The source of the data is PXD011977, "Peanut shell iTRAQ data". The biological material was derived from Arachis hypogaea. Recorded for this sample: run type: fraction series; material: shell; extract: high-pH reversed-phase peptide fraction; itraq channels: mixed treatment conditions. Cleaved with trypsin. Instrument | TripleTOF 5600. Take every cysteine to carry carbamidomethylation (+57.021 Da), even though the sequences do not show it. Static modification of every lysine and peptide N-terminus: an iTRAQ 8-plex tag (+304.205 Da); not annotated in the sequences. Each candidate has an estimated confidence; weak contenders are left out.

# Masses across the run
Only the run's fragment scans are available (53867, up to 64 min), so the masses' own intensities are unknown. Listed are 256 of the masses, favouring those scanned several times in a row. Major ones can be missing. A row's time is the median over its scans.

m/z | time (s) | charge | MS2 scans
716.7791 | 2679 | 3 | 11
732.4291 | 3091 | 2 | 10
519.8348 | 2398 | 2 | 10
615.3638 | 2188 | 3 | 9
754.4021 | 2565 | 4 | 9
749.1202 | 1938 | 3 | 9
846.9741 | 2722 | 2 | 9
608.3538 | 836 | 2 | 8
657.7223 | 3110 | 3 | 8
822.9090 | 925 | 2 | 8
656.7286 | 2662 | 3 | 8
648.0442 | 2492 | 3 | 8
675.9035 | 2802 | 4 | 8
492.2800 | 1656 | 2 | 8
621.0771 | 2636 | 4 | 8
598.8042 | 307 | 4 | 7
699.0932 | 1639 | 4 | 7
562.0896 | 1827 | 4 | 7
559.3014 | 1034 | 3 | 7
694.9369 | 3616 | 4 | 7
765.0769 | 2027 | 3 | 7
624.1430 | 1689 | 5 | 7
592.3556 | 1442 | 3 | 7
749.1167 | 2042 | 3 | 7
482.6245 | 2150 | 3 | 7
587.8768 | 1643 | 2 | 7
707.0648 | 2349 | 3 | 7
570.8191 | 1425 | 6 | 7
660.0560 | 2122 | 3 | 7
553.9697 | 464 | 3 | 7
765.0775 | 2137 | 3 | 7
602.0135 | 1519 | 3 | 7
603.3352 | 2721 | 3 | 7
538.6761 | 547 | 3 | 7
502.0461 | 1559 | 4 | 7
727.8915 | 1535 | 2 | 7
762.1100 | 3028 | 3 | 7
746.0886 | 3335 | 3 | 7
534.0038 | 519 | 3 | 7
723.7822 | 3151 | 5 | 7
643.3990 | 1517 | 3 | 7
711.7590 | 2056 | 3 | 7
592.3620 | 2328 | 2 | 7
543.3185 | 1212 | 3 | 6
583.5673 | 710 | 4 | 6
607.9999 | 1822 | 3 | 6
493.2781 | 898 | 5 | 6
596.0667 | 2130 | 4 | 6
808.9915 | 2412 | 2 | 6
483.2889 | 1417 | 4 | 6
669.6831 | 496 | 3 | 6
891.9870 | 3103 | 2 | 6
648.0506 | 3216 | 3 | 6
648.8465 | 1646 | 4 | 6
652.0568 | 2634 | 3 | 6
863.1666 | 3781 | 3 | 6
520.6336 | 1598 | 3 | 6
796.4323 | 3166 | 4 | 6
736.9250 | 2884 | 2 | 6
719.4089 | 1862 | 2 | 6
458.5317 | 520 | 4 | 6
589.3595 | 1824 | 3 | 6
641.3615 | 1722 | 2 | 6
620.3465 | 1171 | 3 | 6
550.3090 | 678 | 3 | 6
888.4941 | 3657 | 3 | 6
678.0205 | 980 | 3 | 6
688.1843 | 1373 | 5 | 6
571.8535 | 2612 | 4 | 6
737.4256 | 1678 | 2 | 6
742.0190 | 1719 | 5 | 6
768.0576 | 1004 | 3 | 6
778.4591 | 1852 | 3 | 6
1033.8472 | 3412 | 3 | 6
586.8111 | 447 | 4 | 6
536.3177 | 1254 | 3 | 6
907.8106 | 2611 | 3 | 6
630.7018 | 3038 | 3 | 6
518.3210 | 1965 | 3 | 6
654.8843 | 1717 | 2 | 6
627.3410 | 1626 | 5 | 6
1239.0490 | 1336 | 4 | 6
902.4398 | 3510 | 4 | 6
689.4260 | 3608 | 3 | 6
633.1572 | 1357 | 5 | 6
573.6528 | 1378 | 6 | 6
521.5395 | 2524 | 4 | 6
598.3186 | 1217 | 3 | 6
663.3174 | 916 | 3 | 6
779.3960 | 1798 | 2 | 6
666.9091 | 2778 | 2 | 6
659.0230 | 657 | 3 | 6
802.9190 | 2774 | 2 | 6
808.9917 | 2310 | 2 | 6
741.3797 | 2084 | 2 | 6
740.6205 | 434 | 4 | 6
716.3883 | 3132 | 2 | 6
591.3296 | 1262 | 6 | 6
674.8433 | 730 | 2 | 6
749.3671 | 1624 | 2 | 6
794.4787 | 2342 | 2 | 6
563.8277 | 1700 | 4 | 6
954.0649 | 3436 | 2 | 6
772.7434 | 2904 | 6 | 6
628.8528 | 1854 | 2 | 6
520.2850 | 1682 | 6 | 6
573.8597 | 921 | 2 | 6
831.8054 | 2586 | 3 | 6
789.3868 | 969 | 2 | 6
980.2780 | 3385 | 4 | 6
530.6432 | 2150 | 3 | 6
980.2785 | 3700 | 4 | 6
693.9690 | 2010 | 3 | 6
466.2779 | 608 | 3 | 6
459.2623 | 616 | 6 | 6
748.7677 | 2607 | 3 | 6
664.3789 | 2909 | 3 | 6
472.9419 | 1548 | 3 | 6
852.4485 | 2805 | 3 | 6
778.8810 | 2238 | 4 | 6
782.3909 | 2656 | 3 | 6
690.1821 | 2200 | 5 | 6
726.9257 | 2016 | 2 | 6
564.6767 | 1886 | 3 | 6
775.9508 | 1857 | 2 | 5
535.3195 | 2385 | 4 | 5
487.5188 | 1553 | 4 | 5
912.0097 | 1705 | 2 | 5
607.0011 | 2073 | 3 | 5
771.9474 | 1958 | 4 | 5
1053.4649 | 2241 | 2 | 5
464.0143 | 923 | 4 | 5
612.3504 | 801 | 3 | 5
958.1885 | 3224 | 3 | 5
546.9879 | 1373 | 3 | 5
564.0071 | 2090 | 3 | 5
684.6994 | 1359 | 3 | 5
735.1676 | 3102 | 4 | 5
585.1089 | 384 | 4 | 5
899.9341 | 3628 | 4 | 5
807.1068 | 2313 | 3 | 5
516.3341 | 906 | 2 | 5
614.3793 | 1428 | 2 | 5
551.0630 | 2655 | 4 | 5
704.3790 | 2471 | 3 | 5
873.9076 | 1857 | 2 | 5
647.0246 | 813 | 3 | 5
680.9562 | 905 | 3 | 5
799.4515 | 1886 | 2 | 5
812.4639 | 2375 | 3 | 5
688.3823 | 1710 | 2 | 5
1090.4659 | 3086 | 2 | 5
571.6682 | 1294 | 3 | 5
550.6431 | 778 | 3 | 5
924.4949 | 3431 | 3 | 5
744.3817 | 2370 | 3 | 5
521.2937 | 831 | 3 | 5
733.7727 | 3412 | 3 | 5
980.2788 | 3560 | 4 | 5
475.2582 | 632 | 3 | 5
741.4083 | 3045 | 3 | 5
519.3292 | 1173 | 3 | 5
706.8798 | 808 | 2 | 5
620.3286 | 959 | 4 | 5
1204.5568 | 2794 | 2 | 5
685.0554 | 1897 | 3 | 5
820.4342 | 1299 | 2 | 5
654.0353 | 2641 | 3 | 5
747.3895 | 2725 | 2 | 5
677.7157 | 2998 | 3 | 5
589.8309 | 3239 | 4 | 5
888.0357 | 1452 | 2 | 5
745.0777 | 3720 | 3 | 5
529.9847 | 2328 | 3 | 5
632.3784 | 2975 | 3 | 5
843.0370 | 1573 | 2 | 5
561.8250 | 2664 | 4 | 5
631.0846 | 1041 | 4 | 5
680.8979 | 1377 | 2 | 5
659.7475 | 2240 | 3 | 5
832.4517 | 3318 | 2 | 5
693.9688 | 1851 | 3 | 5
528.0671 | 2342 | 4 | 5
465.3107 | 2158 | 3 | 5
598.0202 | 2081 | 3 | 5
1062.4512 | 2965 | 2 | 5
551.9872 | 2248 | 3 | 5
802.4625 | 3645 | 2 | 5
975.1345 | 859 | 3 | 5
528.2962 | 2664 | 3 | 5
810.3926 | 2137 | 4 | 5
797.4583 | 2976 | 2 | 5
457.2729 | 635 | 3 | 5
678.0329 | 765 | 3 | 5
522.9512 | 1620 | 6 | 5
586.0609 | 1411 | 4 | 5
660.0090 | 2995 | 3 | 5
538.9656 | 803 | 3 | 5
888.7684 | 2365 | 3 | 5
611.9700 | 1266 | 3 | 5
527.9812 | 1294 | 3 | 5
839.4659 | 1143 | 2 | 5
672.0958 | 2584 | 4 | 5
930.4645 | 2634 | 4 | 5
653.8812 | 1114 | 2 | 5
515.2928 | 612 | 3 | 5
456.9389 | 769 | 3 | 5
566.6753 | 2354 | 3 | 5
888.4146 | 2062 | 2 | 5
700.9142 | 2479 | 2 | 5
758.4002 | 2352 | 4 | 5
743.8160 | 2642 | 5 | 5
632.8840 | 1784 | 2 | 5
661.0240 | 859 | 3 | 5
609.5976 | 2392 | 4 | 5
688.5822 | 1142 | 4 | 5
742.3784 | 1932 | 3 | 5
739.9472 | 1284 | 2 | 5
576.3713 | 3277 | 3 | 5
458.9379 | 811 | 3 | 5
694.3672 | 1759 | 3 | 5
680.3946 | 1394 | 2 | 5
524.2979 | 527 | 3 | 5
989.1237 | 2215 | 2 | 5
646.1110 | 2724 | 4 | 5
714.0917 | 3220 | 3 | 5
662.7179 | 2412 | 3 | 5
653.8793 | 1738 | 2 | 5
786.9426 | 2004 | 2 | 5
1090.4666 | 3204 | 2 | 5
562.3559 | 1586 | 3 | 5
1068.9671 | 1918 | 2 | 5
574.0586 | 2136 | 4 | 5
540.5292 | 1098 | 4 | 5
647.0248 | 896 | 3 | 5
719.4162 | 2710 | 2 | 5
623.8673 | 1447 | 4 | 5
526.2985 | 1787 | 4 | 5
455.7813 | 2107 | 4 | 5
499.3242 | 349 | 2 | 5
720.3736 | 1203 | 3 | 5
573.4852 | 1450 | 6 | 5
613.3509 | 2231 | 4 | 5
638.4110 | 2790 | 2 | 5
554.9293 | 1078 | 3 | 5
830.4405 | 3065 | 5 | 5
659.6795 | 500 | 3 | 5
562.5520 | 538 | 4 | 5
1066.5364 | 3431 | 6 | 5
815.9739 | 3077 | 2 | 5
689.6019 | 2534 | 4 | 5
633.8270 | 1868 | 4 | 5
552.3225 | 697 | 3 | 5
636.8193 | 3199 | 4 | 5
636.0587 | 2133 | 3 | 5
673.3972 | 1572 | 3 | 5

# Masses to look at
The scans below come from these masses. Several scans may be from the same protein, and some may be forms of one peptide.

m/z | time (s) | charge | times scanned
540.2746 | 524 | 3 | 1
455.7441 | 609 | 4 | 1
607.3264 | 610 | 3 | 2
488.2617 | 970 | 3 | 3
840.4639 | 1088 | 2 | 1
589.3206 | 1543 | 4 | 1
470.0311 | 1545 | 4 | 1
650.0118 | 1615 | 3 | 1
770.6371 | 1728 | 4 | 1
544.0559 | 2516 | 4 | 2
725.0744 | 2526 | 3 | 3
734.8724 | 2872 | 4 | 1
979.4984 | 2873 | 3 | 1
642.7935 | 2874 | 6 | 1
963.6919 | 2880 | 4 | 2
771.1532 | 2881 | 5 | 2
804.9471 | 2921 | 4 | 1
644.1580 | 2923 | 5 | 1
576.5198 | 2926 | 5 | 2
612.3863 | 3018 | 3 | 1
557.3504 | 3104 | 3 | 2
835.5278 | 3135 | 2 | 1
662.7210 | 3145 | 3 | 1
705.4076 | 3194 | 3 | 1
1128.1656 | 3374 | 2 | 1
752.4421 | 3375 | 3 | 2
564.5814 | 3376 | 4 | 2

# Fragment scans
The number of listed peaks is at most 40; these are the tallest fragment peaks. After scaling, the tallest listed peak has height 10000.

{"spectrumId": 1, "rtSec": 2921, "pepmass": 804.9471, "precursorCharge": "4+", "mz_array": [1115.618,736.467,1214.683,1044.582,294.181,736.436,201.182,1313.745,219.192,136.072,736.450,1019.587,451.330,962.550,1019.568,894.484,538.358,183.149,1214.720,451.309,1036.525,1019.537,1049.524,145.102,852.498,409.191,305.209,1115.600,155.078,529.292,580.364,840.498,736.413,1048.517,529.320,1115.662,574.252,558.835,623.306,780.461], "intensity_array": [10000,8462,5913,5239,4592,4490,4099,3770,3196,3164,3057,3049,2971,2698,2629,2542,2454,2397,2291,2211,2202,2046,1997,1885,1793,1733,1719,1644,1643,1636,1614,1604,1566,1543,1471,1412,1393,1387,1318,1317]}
Match: HSPTLFGAVVMIDDPLTVGPEPTSK
Probability: 90%
Interpreted peaks: y2 538.36, y4 736.45, y6 962.55, y7 1019.57, y19++ 1115.60, b5 840.50, b7 1044.58, b8 1115.62, b9 1214.68, b10 1313.75, b14++ 894.48

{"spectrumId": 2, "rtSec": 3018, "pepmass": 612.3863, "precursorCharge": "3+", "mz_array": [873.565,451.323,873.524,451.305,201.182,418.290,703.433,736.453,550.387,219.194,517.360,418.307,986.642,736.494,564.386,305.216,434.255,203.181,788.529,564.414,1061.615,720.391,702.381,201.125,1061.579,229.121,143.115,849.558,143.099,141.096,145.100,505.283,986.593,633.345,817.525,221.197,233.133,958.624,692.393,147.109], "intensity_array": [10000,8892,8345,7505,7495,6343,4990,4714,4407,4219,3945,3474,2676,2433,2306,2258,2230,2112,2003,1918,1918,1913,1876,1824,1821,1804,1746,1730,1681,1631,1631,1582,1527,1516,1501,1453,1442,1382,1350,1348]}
Match: LVEGLGILGEVK
Probability: 99%
Interpreted peaks: y1 451.32, y2 550.39, y4 736.45, b1 418.29, b2 517.36, b4 703.43, b6 873.52

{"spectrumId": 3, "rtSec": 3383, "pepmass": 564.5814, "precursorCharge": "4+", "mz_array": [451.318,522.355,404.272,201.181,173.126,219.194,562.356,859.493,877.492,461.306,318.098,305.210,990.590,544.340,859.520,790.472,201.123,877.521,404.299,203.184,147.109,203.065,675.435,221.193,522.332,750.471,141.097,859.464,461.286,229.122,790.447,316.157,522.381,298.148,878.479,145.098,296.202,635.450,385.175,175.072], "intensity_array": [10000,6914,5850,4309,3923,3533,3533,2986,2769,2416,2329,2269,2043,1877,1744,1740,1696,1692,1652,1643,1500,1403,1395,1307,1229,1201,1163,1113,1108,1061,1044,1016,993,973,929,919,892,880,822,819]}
Match: VGTLDSLLSLSDDLAK
Probability: 99%
Interpreted peaks: y1 451.32, y2 522.36, y3 635.45, y4 750.47, b2 461.31, b3 562.36, b4 675.44, b5 790.47, b6 877.49, b7 990.59, b3-H2O 544.34, b6-H2O 859.49, SL internal 201.12, LD internal 229.12, SDD internal 318.10

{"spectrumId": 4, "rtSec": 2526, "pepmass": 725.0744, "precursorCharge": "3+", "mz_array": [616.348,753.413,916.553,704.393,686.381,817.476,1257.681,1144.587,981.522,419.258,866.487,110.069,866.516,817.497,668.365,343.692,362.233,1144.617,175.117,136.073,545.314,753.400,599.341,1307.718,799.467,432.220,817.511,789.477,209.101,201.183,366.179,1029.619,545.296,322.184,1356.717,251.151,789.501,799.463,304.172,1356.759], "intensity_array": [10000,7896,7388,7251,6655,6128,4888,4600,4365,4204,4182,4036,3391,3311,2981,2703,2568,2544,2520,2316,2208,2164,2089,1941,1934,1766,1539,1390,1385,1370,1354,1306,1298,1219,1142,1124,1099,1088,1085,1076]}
Match: GGPTSLVIYDIHALQER
Probability: 99%
Interpreted peaks: y1 175.12, y3 432.22, y4 545.30, y5 616.35, y6 753.40, y7 866.49, y8 981.52, y9 1144.59, y10 1257.68, y11 1356.72, b1 362.23, b2 419.26, b5 704.39, b6 817.48, b7 916.55, b8 1029.62, b10 1307.72, b4-H2O 599.34, b5-H2O 686.38, b6-H2O 799.46, a6 789.48, IH internal 251.15, DIH internal 366.18, imm H 110.07, imm Y 136.07

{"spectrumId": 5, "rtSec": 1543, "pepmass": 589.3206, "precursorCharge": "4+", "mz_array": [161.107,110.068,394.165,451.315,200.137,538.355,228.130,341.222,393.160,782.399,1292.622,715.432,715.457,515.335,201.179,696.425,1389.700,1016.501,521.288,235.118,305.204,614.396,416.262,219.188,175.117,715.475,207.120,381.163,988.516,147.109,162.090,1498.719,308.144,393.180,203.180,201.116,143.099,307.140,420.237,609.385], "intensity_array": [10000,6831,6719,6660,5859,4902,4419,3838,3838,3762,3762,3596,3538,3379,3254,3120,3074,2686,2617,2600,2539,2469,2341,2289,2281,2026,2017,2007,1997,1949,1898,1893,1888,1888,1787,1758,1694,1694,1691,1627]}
Match: SEFGGPHFEPHITVVGAIR
Probability: 99%
Interpreted peaks: y1 175.12, y4 416.26, y5 515.34, y6 614.40, y7 715.46, b2 521.29, b5 782.40, b7 1016.50, b9 1292.62, b10 1389.70, a7 988.52

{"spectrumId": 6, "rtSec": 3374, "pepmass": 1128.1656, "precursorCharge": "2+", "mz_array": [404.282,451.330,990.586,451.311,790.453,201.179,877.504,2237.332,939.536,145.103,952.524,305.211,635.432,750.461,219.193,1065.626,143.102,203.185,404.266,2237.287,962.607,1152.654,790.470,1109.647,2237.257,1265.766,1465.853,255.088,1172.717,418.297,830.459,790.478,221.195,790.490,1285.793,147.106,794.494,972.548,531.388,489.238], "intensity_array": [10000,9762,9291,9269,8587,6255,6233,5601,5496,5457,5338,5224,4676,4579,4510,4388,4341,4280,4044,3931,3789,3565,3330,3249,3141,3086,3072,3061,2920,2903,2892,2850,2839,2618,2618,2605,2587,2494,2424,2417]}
The same neutral mass as scan 3, at another charge and at about the same time. The peaks in common include that scan's b6, b7, y1 and y4.
Match: VGTLDSLLSLSDDLAK
Probability: 99%
Interpreted peaks: y1 451.31, y3 635.43, y4 750.46, y6 952.52, y7 1065.63, y8 1152.65, y11 1465.85, b1 404.28, b5 790.45, b6 877.50, b7 990.59, b7-H2O 972.55, cleaved tag 305.21

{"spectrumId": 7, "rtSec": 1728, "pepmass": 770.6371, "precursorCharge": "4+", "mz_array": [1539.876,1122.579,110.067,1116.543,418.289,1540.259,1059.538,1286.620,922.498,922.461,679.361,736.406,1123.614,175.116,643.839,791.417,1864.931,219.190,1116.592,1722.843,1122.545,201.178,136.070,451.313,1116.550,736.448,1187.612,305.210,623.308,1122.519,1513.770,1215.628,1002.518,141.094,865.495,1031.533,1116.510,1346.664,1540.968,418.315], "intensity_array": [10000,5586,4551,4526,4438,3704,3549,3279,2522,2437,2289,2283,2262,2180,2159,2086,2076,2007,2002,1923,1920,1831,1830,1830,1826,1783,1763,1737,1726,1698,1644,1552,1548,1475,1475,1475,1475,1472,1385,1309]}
Match: CGTALDHGVAAVGYGTEGGHEYWIVR
Probability: 99%
Interpreted peaks: y1 175.12, y5 736.41, y7 1002.52, y9 1116.55, y11 1346.66, y15 1722.84, y17 1864.93, b3 623.31, b6 922.46, b7 1059.54, b8 1116.54, b9 1215.63, b10++ 643.84, b13 1513.77, a7 1031.53, a9 1187.61, precursor++ 1540.26

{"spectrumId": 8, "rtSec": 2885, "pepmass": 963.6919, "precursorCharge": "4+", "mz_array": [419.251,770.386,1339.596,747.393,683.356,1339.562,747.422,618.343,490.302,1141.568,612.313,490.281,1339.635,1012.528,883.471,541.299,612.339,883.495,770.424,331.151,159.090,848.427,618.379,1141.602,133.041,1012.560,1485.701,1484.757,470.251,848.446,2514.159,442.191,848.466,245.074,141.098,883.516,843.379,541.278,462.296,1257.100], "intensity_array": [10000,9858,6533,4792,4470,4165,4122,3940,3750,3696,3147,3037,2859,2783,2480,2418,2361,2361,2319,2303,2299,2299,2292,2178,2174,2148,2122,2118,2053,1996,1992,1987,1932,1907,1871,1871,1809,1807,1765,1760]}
Match: NAQETCSEDPASGECVAAWDEVEELSAAASHAR
Probability: 90%
Interpreted peaks: y4 470.25, y5 541.28, y6 612.31, y7 683.36, y8 770.39, y9 883.47, y10 1012.53, y11 1141.57, b1 419.25, b2 490.30, b3 618.34, b4 747.39, b5 848.45, b9 1339.56, a2 462.30, ED internal 245.07, PASGE internal 442.19, imm C(cam) 133.04, imm W 159.09

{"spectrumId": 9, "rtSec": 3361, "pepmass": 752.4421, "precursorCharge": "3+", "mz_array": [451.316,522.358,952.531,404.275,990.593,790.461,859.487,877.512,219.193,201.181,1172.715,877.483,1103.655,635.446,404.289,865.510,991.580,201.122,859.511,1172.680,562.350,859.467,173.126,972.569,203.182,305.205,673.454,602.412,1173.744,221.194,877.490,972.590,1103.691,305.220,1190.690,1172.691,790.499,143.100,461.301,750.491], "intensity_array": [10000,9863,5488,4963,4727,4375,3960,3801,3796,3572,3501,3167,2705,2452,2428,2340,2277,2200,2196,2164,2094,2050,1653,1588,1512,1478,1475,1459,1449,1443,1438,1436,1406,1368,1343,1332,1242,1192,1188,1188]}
Same neutral mass as scan 3, in a different charge state and at about the same time. Recurring here: scan 3's b2, b3, b5, b6, b7, y1, y2 and y3.
Match: VGTLDSLLSLSDDLAK
Probability: 99%
Interpreted peaks: y1 451.32, y2 522.36, y3 635.45, y5 865.51, y6 952.53, b1 404.28, b2 461.30, b3 562.35, b5 790.46, b6 877.49, b7 990.59, b8 1103.66, b9 1190.69, b6-H2O 859.49, b7-H2O 972.57, b9-H2O 1172.68, SL internal 201.12

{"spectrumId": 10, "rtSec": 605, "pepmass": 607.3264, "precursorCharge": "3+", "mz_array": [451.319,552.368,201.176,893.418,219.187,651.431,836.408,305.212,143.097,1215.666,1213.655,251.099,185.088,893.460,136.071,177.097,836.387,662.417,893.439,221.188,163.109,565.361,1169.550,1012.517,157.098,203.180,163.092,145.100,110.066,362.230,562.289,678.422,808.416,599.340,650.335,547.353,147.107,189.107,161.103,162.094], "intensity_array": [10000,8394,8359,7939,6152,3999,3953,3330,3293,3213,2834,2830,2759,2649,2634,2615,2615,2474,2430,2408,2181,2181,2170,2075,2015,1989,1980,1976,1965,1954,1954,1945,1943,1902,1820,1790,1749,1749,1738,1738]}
Match: GSSGGGEGFEVTK
Probability: 99%
Interpreted peaks: y1 451.32, y2 552.37, y3 651.43, b1 362.23, b5 650.34, b7 836.41, b8 893.42, b10 1169.55, cleaved tag 305.21

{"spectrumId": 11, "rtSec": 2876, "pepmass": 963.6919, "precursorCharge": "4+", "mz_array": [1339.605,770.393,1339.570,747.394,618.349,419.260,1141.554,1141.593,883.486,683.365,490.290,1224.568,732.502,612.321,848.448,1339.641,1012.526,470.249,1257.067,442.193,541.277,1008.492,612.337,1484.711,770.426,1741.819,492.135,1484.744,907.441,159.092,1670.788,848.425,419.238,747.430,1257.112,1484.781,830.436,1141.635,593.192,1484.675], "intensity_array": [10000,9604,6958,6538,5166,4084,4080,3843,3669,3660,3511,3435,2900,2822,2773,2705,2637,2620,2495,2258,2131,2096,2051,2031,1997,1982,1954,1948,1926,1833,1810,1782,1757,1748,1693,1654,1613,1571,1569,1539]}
Same precursor as scan 8 and at about the same time. Shared peaks include scan 8's y4, y5, y6, y7, y8, y9, y10 and y11.
Match: NAQETCSEDPASGECVAAWDEVEELSAAASHAR
Probability: 99%
Interpreted peaks: y4 470.25, y5 541.28, y6 612.32, y7 683.37, y8 770.39, y9 883.49, y10 1012.53, y11 1141.55, y14 1484.71, y15 1670.79, y16 1741.82, y24++ 1257.07, b1 419.26, b2 490.29, b3 618.35, b4 747.39, b5 848.45, b6 1008.49, b8 1224.57, b9 1339.57, b5-H2O 830.44, PASGE internal 442.19, imm W 159.09

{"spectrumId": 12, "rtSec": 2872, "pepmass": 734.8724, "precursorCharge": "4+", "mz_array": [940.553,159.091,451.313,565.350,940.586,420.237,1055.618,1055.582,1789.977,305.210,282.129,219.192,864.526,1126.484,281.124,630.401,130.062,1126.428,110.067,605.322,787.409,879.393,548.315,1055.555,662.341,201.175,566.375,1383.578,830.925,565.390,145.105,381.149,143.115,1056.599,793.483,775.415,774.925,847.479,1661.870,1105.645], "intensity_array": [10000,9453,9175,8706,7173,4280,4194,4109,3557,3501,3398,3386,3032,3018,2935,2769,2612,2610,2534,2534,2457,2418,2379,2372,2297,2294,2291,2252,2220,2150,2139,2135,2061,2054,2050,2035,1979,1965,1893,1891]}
Match: DQGGCGSCWAFSTIAAVEGINK
Probability: 90%
Interpreted peaks: y1 451.31, y2 565.35, y5 864.53, y8 1105.65, b1 420.24, b3 605.32, b4 662.34, b6 879.39, b10 1383.58, y5-NH3 847.48, imm W 159.09, cleaved tag 305.21

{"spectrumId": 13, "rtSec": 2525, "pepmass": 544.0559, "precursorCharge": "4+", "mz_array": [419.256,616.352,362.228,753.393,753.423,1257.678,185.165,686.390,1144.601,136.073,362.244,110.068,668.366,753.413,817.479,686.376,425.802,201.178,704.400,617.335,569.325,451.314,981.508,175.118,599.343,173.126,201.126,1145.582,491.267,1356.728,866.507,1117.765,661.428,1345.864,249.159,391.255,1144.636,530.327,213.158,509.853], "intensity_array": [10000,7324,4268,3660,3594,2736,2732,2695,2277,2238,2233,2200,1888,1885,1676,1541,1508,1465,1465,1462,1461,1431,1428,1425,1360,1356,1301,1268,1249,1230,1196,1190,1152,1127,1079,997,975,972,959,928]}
Same neutral mass as scan 4, in a different charge state and at about the same time. The peaks in common include scan 4's b5, b6, y1, y5, y6, y8, y10 and y11.
Match: GGPTSLVIYDIHALQER
Probability: 99%
Interpreted peaks: y1 175.12, y5 616.35, y6 753.39, y8 981.51, y8++ 491.27, y10 1257.68, y11 1356.73, b1 362.23, b2 419.26, b5 704.40, b6 817.48, b4-H2O 599.34, b5-H2O 686.38, a2 391.26, LV-CO internal 185.17, LV internal 213.16, imm H 110.07, imm Y 136.07

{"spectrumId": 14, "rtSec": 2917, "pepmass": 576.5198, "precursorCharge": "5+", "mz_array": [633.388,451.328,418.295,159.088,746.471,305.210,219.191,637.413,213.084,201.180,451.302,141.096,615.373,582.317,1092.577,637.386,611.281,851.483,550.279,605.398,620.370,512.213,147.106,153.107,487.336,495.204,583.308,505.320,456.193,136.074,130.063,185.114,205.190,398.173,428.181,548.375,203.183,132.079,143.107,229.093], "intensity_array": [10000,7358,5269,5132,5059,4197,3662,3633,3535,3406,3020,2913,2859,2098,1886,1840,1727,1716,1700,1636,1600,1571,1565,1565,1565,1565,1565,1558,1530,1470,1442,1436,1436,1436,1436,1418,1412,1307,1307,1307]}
Match: LSQLPDANNVVIAFPDDGAWK
Probability: 90%
Interpreted peaks: y2 637.39, y7 1092.58, b1 418.30, b2 505.32, b3 633.39, b4 746.47, y2-NH3 620.37, b3-H2O 615.37, a3 605.40, PDANNV internal 611.28, cleaved tag 305.21

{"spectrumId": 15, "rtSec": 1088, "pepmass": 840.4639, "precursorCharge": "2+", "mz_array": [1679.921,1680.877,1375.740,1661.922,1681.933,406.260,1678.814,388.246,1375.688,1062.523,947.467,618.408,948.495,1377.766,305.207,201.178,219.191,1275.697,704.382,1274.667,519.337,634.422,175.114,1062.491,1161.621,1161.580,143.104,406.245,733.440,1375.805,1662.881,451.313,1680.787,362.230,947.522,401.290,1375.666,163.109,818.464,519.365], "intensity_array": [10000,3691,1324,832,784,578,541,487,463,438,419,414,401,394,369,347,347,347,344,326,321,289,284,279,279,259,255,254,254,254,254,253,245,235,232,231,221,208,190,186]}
Match: TIVN[Deamidated]NESSEIIR
Probability: 85%
Interpreted peaks: y3 401.29, y6 704.38, y8 947.47, y9 1062.49, y10 1161.58, y11 1274.67, b1 406.26, b2 519.34, b3 618.41, b4 733.44, b10-NH3 1375.69

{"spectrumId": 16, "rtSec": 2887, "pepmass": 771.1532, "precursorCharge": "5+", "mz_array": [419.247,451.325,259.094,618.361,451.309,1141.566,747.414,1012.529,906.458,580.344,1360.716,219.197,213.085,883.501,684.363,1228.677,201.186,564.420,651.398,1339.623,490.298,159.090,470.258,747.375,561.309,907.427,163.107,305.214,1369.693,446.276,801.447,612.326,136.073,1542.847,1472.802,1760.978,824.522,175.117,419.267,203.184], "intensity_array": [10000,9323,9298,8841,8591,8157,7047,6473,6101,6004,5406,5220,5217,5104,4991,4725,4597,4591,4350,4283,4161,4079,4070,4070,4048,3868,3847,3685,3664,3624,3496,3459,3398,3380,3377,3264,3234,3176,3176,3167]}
Same neutral mass as scan 8, at another charge and at about the same time. Shared peaks include scan 8's b2, y4, y6, y10 and y11.
Match: NAQETCSEDPASGECVAAWDEVEELSAAASHAR
Probability: 60%
Interpreted peaks: y1 175.12, y4 470.26, y6 612.33, y9 883.50, y10 1012.53, y11 1141.57, y13 1369.69, b1 419.27, b2 490.30, b3 618.36, b4 747.41, imm W 159.09, cleaved tag 305.21

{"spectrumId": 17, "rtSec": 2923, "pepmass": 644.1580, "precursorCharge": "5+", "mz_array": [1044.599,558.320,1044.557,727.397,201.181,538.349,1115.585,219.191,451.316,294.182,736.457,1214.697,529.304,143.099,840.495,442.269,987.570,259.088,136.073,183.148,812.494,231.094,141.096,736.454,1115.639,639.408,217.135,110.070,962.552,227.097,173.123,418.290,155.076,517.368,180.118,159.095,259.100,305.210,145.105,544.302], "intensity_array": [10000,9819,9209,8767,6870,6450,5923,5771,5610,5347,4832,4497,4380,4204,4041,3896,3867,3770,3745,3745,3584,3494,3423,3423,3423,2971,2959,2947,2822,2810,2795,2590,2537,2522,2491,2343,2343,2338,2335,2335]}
The same neutral mass as scan 1, at another charge and at about the same time. Shared peaks include scan 1's b5, b7, b8, b9, y2, y4, y6 and y19++.
Match: HSPTLFGAVVMIDDPLTVGPEPTSK
Probability: 99%
Interpreted peaks: y1 451.32, y2 538.35, y3 639.41, y4 736.45, y6 962.55, y19++ 1115.59, b1 442.27, b2 529.30, b4 727.40, b5 840.50, b6 987.57, b7 1044.60, b8 1115.64, b8++ 558.32, b9 1214.70, a5 812.49, imm H 110.07

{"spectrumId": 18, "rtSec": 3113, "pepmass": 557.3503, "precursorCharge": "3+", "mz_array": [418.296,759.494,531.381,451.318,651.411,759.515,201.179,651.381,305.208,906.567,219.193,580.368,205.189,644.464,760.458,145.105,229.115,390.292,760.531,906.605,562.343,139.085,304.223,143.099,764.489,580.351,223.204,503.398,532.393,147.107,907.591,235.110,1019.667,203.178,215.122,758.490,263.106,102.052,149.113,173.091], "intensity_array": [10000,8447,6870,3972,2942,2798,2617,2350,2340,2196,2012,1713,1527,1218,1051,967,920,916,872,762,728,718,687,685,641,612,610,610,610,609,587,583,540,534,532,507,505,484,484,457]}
Match: LIIDFIAEK
Probability: 99%
Interpreted peaks: y1 451.32, y2 580.37, y3 651.41, y4 764.49, b1 418.30, b2 531.38, b3 644.46, b4 759.49, b5 906.57, y2-H2O 562.34, DF-CO internal 235.11, DF internal 263.11

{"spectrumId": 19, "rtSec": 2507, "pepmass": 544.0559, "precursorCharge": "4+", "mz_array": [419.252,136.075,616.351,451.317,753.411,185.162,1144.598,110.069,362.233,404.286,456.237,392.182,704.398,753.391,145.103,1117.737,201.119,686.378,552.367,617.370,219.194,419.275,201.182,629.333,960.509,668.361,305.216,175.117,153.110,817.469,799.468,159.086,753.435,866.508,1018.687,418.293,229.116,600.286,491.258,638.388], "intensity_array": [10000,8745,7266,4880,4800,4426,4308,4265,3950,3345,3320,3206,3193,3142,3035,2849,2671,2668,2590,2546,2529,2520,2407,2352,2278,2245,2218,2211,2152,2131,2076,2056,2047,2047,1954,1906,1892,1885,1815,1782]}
The same precursor as scan 13 and at about the same time. The peaks in common include that scan's b1, b2, b5, b6, y1, y5, y6 and y8++.
Match: GGPTSLVIYDIHALQER
Probability: 99%
Interpreted peaks: y1 175.12, y5 616.35, y6 753.39, y8++ 491.26, y10++ 629.33, b1 362.23, b2 419.25, b5 704.40, b6 817.47, b5-H2O 686.38, b6-H2O 799.47, DI internal 229.12, IYD internal 392.18, imm H 110.07, imm Y 136.08

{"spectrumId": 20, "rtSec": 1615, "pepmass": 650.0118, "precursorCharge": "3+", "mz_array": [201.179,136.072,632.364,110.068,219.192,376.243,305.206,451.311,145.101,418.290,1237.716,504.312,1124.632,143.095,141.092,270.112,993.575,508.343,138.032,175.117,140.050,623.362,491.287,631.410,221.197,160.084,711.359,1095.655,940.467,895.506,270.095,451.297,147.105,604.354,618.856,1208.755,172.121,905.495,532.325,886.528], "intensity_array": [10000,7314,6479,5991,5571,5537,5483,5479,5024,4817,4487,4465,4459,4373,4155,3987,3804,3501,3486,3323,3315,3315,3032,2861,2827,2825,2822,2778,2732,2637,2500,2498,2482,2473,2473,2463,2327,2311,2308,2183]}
Match: IFTDNLQTSGAYSAR
Probability: 60%
Interpreted peaks: y1 175.12, b1 418.29

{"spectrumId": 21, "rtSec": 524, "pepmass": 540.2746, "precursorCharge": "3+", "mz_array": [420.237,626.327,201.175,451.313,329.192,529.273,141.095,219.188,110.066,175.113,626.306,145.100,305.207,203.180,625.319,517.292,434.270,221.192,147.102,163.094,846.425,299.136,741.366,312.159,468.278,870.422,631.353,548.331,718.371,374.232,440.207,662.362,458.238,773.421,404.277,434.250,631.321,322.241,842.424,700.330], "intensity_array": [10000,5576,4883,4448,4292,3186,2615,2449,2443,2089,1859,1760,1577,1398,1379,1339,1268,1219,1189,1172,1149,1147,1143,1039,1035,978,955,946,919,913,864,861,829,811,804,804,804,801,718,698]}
Match: DPNSQFPAEPGR
Probability: 99%
Interpreted peaks: y3 329.19, y4 458.24, y5 529.27, y6 626.33, b1 420.24, b2 517.29, b4 718.37, b5 846.43, PNS internal 299.14

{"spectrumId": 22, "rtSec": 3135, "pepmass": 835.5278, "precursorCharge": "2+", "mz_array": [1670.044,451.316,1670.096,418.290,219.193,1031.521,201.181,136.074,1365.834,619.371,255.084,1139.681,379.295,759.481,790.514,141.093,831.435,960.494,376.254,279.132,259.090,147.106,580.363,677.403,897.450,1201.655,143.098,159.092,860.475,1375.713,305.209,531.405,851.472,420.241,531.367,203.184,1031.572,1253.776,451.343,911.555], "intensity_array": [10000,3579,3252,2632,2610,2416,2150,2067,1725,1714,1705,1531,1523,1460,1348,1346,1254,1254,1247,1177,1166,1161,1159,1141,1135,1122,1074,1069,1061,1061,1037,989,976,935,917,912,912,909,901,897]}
Same neutral mass as scan 18, at another charge and at about the same time. Recurring here: that scan's b1, b4, y1 and y2.
Match: LIIDFIAEK
Probability: 99%
Interpreted peaks: y1 451.32, y2 580.36, y5 911.56, y7 1139.68, b1 418.29, b4 759.48, precursor 1670.04

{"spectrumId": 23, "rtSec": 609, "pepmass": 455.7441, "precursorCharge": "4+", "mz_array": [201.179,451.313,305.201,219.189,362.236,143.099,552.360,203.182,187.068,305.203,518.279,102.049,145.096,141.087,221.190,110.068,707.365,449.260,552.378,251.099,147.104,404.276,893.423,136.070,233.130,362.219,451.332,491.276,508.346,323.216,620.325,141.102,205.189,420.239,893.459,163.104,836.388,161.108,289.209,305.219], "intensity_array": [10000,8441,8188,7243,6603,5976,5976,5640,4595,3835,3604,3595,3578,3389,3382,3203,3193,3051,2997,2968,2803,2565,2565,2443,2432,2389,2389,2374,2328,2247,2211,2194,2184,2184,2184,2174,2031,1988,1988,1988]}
The same neutral mass as scan 10, at another charge and at about the same time. Shared peaks include scan 10's b1, b8, y1 and y2.
Match: GSSGGGEGFEVTK
Probability: 99%
Interpreted peaks: y1 451.31, y2 552.36, b1 362.24, b2 449.26, b6 707.37, b7 836.39, b8 893.42, b3-H2O 518.28

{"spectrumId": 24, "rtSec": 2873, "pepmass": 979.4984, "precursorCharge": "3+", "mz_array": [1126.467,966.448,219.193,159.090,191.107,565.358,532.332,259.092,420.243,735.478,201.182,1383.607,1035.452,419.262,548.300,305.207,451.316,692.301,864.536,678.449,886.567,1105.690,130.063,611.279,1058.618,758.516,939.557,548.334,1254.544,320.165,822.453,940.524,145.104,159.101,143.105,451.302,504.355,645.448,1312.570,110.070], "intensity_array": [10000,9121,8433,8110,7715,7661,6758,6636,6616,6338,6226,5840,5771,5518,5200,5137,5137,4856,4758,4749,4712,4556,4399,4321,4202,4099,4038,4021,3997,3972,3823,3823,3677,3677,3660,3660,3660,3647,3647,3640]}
The same neutral mass as scan 12, at another charge and at about the same time. The peaks in common include scan 12's b1, b10, y1 and y2.
Match: DQGGCGSCWAFSTIAAVEGINK
Probability: 90%
Interpreted peaks: y1 451.32, y2 565.36, y3 678.45, y4 735.48, b1 420.24, b2 548.30, b7 966.45, b8 1126.47, b10 1383.61, y2-NH3 548.33, imm W 159.09

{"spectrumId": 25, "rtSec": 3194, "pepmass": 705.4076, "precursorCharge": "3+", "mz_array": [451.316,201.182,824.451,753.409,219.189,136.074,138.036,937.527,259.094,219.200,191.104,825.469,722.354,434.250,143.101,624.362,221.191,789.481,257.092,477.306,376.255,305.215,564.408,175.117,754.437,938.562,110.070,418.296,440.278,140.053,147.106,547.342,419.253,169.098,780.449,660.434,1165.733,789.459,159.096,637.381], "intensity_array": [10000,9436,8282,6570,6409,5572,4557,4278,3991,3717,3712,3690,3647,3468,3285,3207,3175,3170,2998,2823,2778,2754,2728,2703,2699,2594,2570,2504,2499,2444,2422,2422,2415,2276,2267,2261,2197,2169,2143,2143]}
Match: ATFEALIAQLDGEK
Probability: 99%
Interpreted peaks: y1 451.32, y3 637.38, b1 376.26, b2 477.31, b3 624.36, b4 753.41, b5 824.45, b6 937.53, cleaved tag 305.22

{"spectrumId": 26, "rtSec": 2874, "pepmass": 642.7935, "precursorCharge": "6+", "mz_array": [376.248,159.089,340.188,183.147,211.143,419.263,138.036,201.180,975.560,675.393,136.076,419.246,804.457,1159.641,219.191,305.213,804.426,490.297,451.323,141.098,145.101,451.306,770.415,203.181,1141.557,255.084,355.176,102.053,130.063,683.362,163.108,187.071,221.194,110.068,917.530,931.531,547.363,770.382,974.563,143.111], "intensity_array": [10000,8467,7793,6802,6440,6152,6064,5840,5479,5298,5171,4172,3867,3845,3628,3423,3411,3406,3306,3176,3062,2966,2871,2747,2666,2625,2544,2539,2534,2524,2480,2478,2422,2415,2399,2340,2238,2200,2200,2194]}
Same neutral mass as scan 8, in a different charge state and at about the same time. Shared peaks include scan 8's b2, y7, y8 and y11.
Match: NAQETCSEDPASGECVAAWDEVEELSAAASHAR
Probability: 60%
Interpreted peaks: y7 683.36, y8 770.38, y11 1141.56, b1 419.26, b2 490.30, imm W 159.09, cleaved tag 305.21

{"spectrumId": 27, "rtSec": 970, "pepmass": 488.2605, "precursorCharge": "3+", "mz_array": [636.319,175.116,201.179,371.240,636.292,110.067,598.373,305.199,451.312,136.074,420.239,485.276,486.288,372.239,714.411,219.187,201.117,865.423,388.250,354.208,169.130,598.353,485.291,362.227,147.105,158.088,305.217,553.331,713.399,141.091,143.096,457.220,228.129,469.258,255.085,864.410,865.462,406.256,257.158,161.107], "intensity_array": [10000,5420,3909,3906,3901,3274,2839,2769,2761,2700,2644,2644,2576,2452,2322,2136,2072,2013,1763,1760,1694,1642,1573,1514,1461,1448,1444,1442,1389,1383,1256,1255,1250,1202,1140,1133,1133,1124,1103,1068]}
Match: DTDLDINPVR via the M+1 peak
Probability: 80%
Interpreted peaks: y1 175.12, y3 371.24, y4 485.28, y5 598.37, y6 713.40, b1 420.24, b3 636.32, b5 864.41, y2-NH3 257.16, y3-NH3 354.21

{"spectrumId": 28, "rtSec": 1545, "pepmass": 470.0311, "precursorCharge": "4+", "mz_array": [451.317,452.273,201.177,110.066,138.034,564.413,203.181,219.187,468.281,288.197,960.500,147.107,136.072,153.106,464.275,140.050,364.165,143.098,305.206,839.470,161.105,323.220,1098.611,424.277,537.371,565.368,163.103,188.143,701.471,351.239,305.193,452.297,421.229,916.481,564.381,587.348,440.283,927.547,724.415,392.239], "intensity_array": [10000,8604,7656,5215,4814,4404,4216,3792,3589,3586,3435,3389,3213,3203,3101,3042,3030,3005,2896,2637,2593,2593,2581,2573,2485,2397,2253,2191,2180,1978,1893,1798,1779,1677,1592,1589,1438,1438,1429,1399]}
Match: FLTIGNPEHIK
Probability: 99%
Interpreted peaks: y1 451.32, y2 564.41, y3 701.47, y3++ 351.24, y5 927.55, y5++ 464.28, y7 1098.61, b1 452.27, b2 565.37, a2 537.37

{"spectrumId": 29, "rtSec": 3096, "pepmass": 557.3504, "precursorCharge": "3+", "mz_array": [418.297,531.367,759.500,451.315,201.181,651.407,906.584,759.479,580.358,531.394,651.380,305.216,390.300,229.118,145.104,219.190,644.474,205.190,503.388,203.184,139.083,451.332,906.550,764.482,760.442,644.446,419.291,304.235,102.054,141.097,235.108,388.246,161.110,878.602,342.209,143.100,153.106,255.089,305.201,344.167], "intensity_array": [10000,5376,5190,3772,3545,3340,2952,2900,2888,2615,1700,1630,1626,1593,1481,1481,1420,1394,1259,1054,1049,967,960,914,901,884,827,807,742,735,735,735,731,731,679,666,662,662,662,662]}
The same precursor as scan 18 and at about the same time. Recurring here: scan 18's b1, b3, b4, b5, y1, y2, y3 and y4.
Match: LIIDFIAEK
Probability: 99%
Interpreted peaks: y1 451.32, y2 580.36, y3 651.41, y4 764.48, b1 418.30, b3 644.47, b4 759.50, b5 906.55, a1 390.30, a2 503.39, ID internal 229.12, imm E 102.05

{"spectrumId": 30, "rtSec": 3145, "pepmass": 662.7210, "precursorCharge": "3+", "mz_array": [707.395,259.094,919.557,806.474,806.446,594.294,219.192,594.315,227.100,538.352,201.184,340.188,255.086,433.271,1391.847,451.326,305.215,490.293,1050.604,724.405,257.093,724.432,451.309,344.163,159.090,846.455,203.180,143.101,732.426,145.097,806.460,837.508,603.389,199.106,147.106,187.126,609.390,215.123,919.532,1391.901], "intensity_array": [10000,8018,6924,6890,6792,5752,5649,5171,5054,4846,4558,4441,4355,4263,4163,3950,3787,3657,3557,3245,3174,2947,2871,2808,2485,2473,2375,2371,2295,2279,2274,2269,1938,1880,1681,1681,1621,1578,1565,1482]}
Match: SSDIVLMVLDASK
Probability: 99%
Interpreted peaks: y1 451.33, y2 538.35, y3 609.39, y4 724.41, y5 837.51, b3 594.29, b4 707.40, b5 806.46, b6 919.53, cleaved tag 305.22

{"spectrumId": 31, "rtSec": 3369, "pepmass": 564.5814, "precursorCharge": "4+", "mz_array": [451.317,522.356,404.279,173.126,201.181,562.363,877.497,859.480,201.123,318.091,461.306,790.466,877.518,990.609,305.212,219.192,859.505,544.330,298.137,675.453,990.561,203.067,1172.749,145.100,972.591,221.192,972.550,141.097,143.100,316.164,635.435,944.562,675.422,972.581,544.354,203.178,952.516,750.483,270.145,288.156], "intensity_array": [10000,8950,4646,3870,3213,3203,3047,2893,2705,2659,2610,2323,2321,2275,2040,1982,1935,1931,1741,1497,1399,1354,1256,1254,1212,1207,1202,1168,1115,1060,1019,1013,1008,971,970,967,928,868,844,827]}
Same precursor as scan 3 and at about the same time. The peaks in common include that scan's b2, b4, b5, b6, y1, y2 and y3.
Match: VGTLDSLLSLSDDLAK
Probability: 99%
Interpreted peaks: y1 451.32, y2 522.36, y3 635.44, y6 952.52, b1 404.28, b2 461.31, b4 675.42, b5 790.47, b6 877.50, b7 990.56, b3-H2O 544.33, b6-H2O 859.48, b7-H2O 972.58, SL-CO internal 173.13, SL internal 201.12, DS internal 203.07, SLS-H2O internal 270.15, SLS internal 288.16, SDD internal 318.09, cleaved tag 305.21

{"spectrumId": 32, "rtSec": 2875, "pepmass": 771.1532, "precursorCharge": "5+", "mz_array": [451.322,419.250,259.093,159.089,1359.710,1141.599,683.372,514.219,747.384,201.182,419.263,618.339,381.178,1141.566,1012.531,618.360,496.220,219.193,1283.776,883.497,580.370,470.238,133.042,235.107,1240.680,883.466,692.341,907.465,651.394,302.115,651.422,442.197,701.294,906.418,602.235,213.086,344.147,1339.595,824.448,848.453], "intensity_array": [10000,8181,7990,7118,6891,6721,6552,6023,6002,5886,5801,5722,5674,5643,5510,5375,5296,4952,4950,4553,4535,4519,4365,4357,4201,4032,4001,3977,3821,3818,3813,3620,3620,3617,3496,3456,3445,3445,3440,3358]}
The same neutral mass as scan 8, at another charge and at about the same time. The peaks in common include that scan's b1, b4, b5, y7, y9, y10 and y11.
Match: NAQETCSEDPASGECVAAWDEVEELSAAASHAR
Probability: 90%
Interpreted peaks: y4 470.24, y7 683.37, y9 883.47, y10 1012.53, y11 1141.57, b1 419.25, b3 618.36, b4 747.38, b5 848.45, b9 1339.60, DEV internal 344.15, PASGE internal 442.20, imm W 159.09

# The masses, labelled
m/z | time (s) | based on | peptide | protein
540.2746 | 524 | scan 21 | DPNSQFPAEPGR | GST C-terminal domain-containing protein (A0A444ZJ26)
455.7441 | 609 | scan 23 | GSSGGGEGFEVTK | Developmentally-regulated G-protein (A0A444XHH6)
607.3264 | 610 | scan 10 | GSSGGGEGFEVTK | Developmentally-regulated G-protein (A0A444XHH6)
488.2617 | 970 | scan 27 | DTDLDINPVR via the M+1 peak (uncertain) | Tr-type G domain-containing protein (A0A445DZV0), if the peptide is right
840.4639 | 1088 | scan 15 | TIVN[Deamidated]NESSEIIR | GST C-terminal domain-containing protein (A0A444ZJ26)
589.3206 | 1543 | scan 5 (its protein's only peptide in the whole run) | SEFGGPHFEPHITVVGAIR | Cyclic phosphodiesterase (A0A444ZRF3) (rests on one peptide)
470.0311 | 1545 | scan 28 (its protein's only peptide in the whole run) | FLTIGNPEHIK | Uncharacterized protein (A0A444X945) (rests on one peptide)
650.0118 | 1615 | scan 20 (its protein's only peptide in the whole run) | IFTDNLQTSGAYSAR (uncertain) | histone acetyltransferase (A0A444YGK9), if the peptide is right (rests on one peptide)
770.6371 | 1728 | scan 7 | CGTALDHGVAAVGYGTEGGHEYWIVR | Cysteine proteinase (A0A445CXS3)
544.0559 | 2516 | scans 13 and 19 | GGPTSLVIYDIHALQER | ribose-phosphate diphosphokinase (A0A444YEU5)
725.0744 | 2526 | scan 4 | GGPTSLVIYDIHALQER | ribose-phosphate diphosphokinase (A0A444YEU5)
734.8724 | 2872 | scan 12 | DQGGCGSCWAFSTIAAVEGINK | Cysteine proteinase (A0A445CXS3)
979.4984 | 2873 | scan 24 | DQGGCGSCWAFSTIAAVEGINK | Cysteine proteinase (A0A445CXS3)
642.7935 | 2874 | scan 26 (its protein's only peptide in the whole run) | NAQETCSEDPASGECVAAWDEVEELSAAASHAR (uncertain) | CP12 domain-containing protein (A0A445CMN8), if the peptide is right (rests on one peptide)
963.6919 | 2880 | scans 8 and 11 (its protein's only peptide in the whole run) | NAQETCSEDPASGECVAAWDEVEELSAAASHAR | CP12 domain-containing protein (A0A445CMN8) (rests on one peptide)
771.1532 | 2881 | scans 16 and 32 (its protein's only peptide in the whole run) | NAQETCSEDPASGECVAAWDEVEELSAAASHAR | CP12 domain-containing protein (A0A445CMN8) (rests on one peptide)
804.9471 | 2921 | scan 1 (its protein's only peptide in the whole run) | HSPTLFGAVVMIDDPLTVGPEPTSK | Dirigent protein (Q45W75) (rests on one peptide)
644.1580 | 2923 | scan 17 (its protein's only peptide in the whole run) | HSPTLFGAVVMIDDPLTVGPEPTSK | Dirigent protein (Q45W75) (rests on one peptide)
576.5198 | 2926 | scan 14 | LSQLPDANNVVIAFPDDGAWK | ribose-phosphate diphosphokinase (A0A444YEU5)
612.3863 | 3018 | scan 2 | LVEGLGILGEVK | AAA+ ATPase domain-containing protein (A0A445CGP0)
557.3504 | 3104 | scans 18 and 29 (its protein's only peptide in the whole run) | LIIDFIAEK | GDSL esterase/lipase (A0A444YT39) (rests on one peptide)
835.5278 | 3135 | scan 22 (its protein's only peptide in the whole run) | LIIDFIAEK | GDSL esterase/lipase (A0A444YT39) (rests on one peptide)
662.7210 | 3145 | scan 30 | SSDIVLMVLDASK | Developmentally-regulated G-protein (A0A444XHH6)
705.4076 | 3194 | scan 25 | ATFEALIAQLDGEK | AAA+ ATPase domain-containing protein (A0A445CGP0)
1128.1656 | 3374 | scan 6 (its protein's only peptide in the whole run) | VGTLDSLLSLSDDLAK | V-type proton ATPase subunit C (A0A444YS81) (rests on one peptide)
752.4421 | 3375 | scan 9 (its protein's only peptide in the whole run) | VGTLDSLLSLSDDLAK | V-type proton ATPase subunit C (A0A444YS81) (rests on one peptide)
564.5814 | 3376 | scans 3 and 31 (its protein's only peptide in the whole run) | VGTLDSLLSLSDDLAK | V-type proton ATPase subunit C (A0A444YS81) (rests on one peptide)

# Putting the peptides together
- Scans 2 and 25: 2 peptides of AAA+ ATPase domain-containing protein (Ahy_A07g036644, A0A445CGP0). These scans cover residues 274-285 and 609-622 of its 1008 residues.
- Scans 4, 13, 14 and 19: 2 peptides of ribose-phosphate diphosphokinase (Ahy_A07g031394, A0A444YEU5). These scans cover residues 140-156 and 178-198 of its 328 residues.
- Scans 7, 12 and 24: 2 peptides of Cysteine proteinase (Ahy_A06g030910, A0A445CXS3). These scans cover residues 156-177 and 293-318 of its 465 residues.
- Scans 10, 23 and 30: 2 peptides of Developmentally-regulated G-protein (Ahy_B09g095789, A0A444XHH6). These scans cover residues 47-59 and 139-151 of its 399 residues.
- Scans 15 and 21: 2 peptides of GST C-terminal domain-containing protein (Ahy_B04g070758, A0A444ZJ26). These scans cover residues 29-40 and 139-150 of its 325 residues.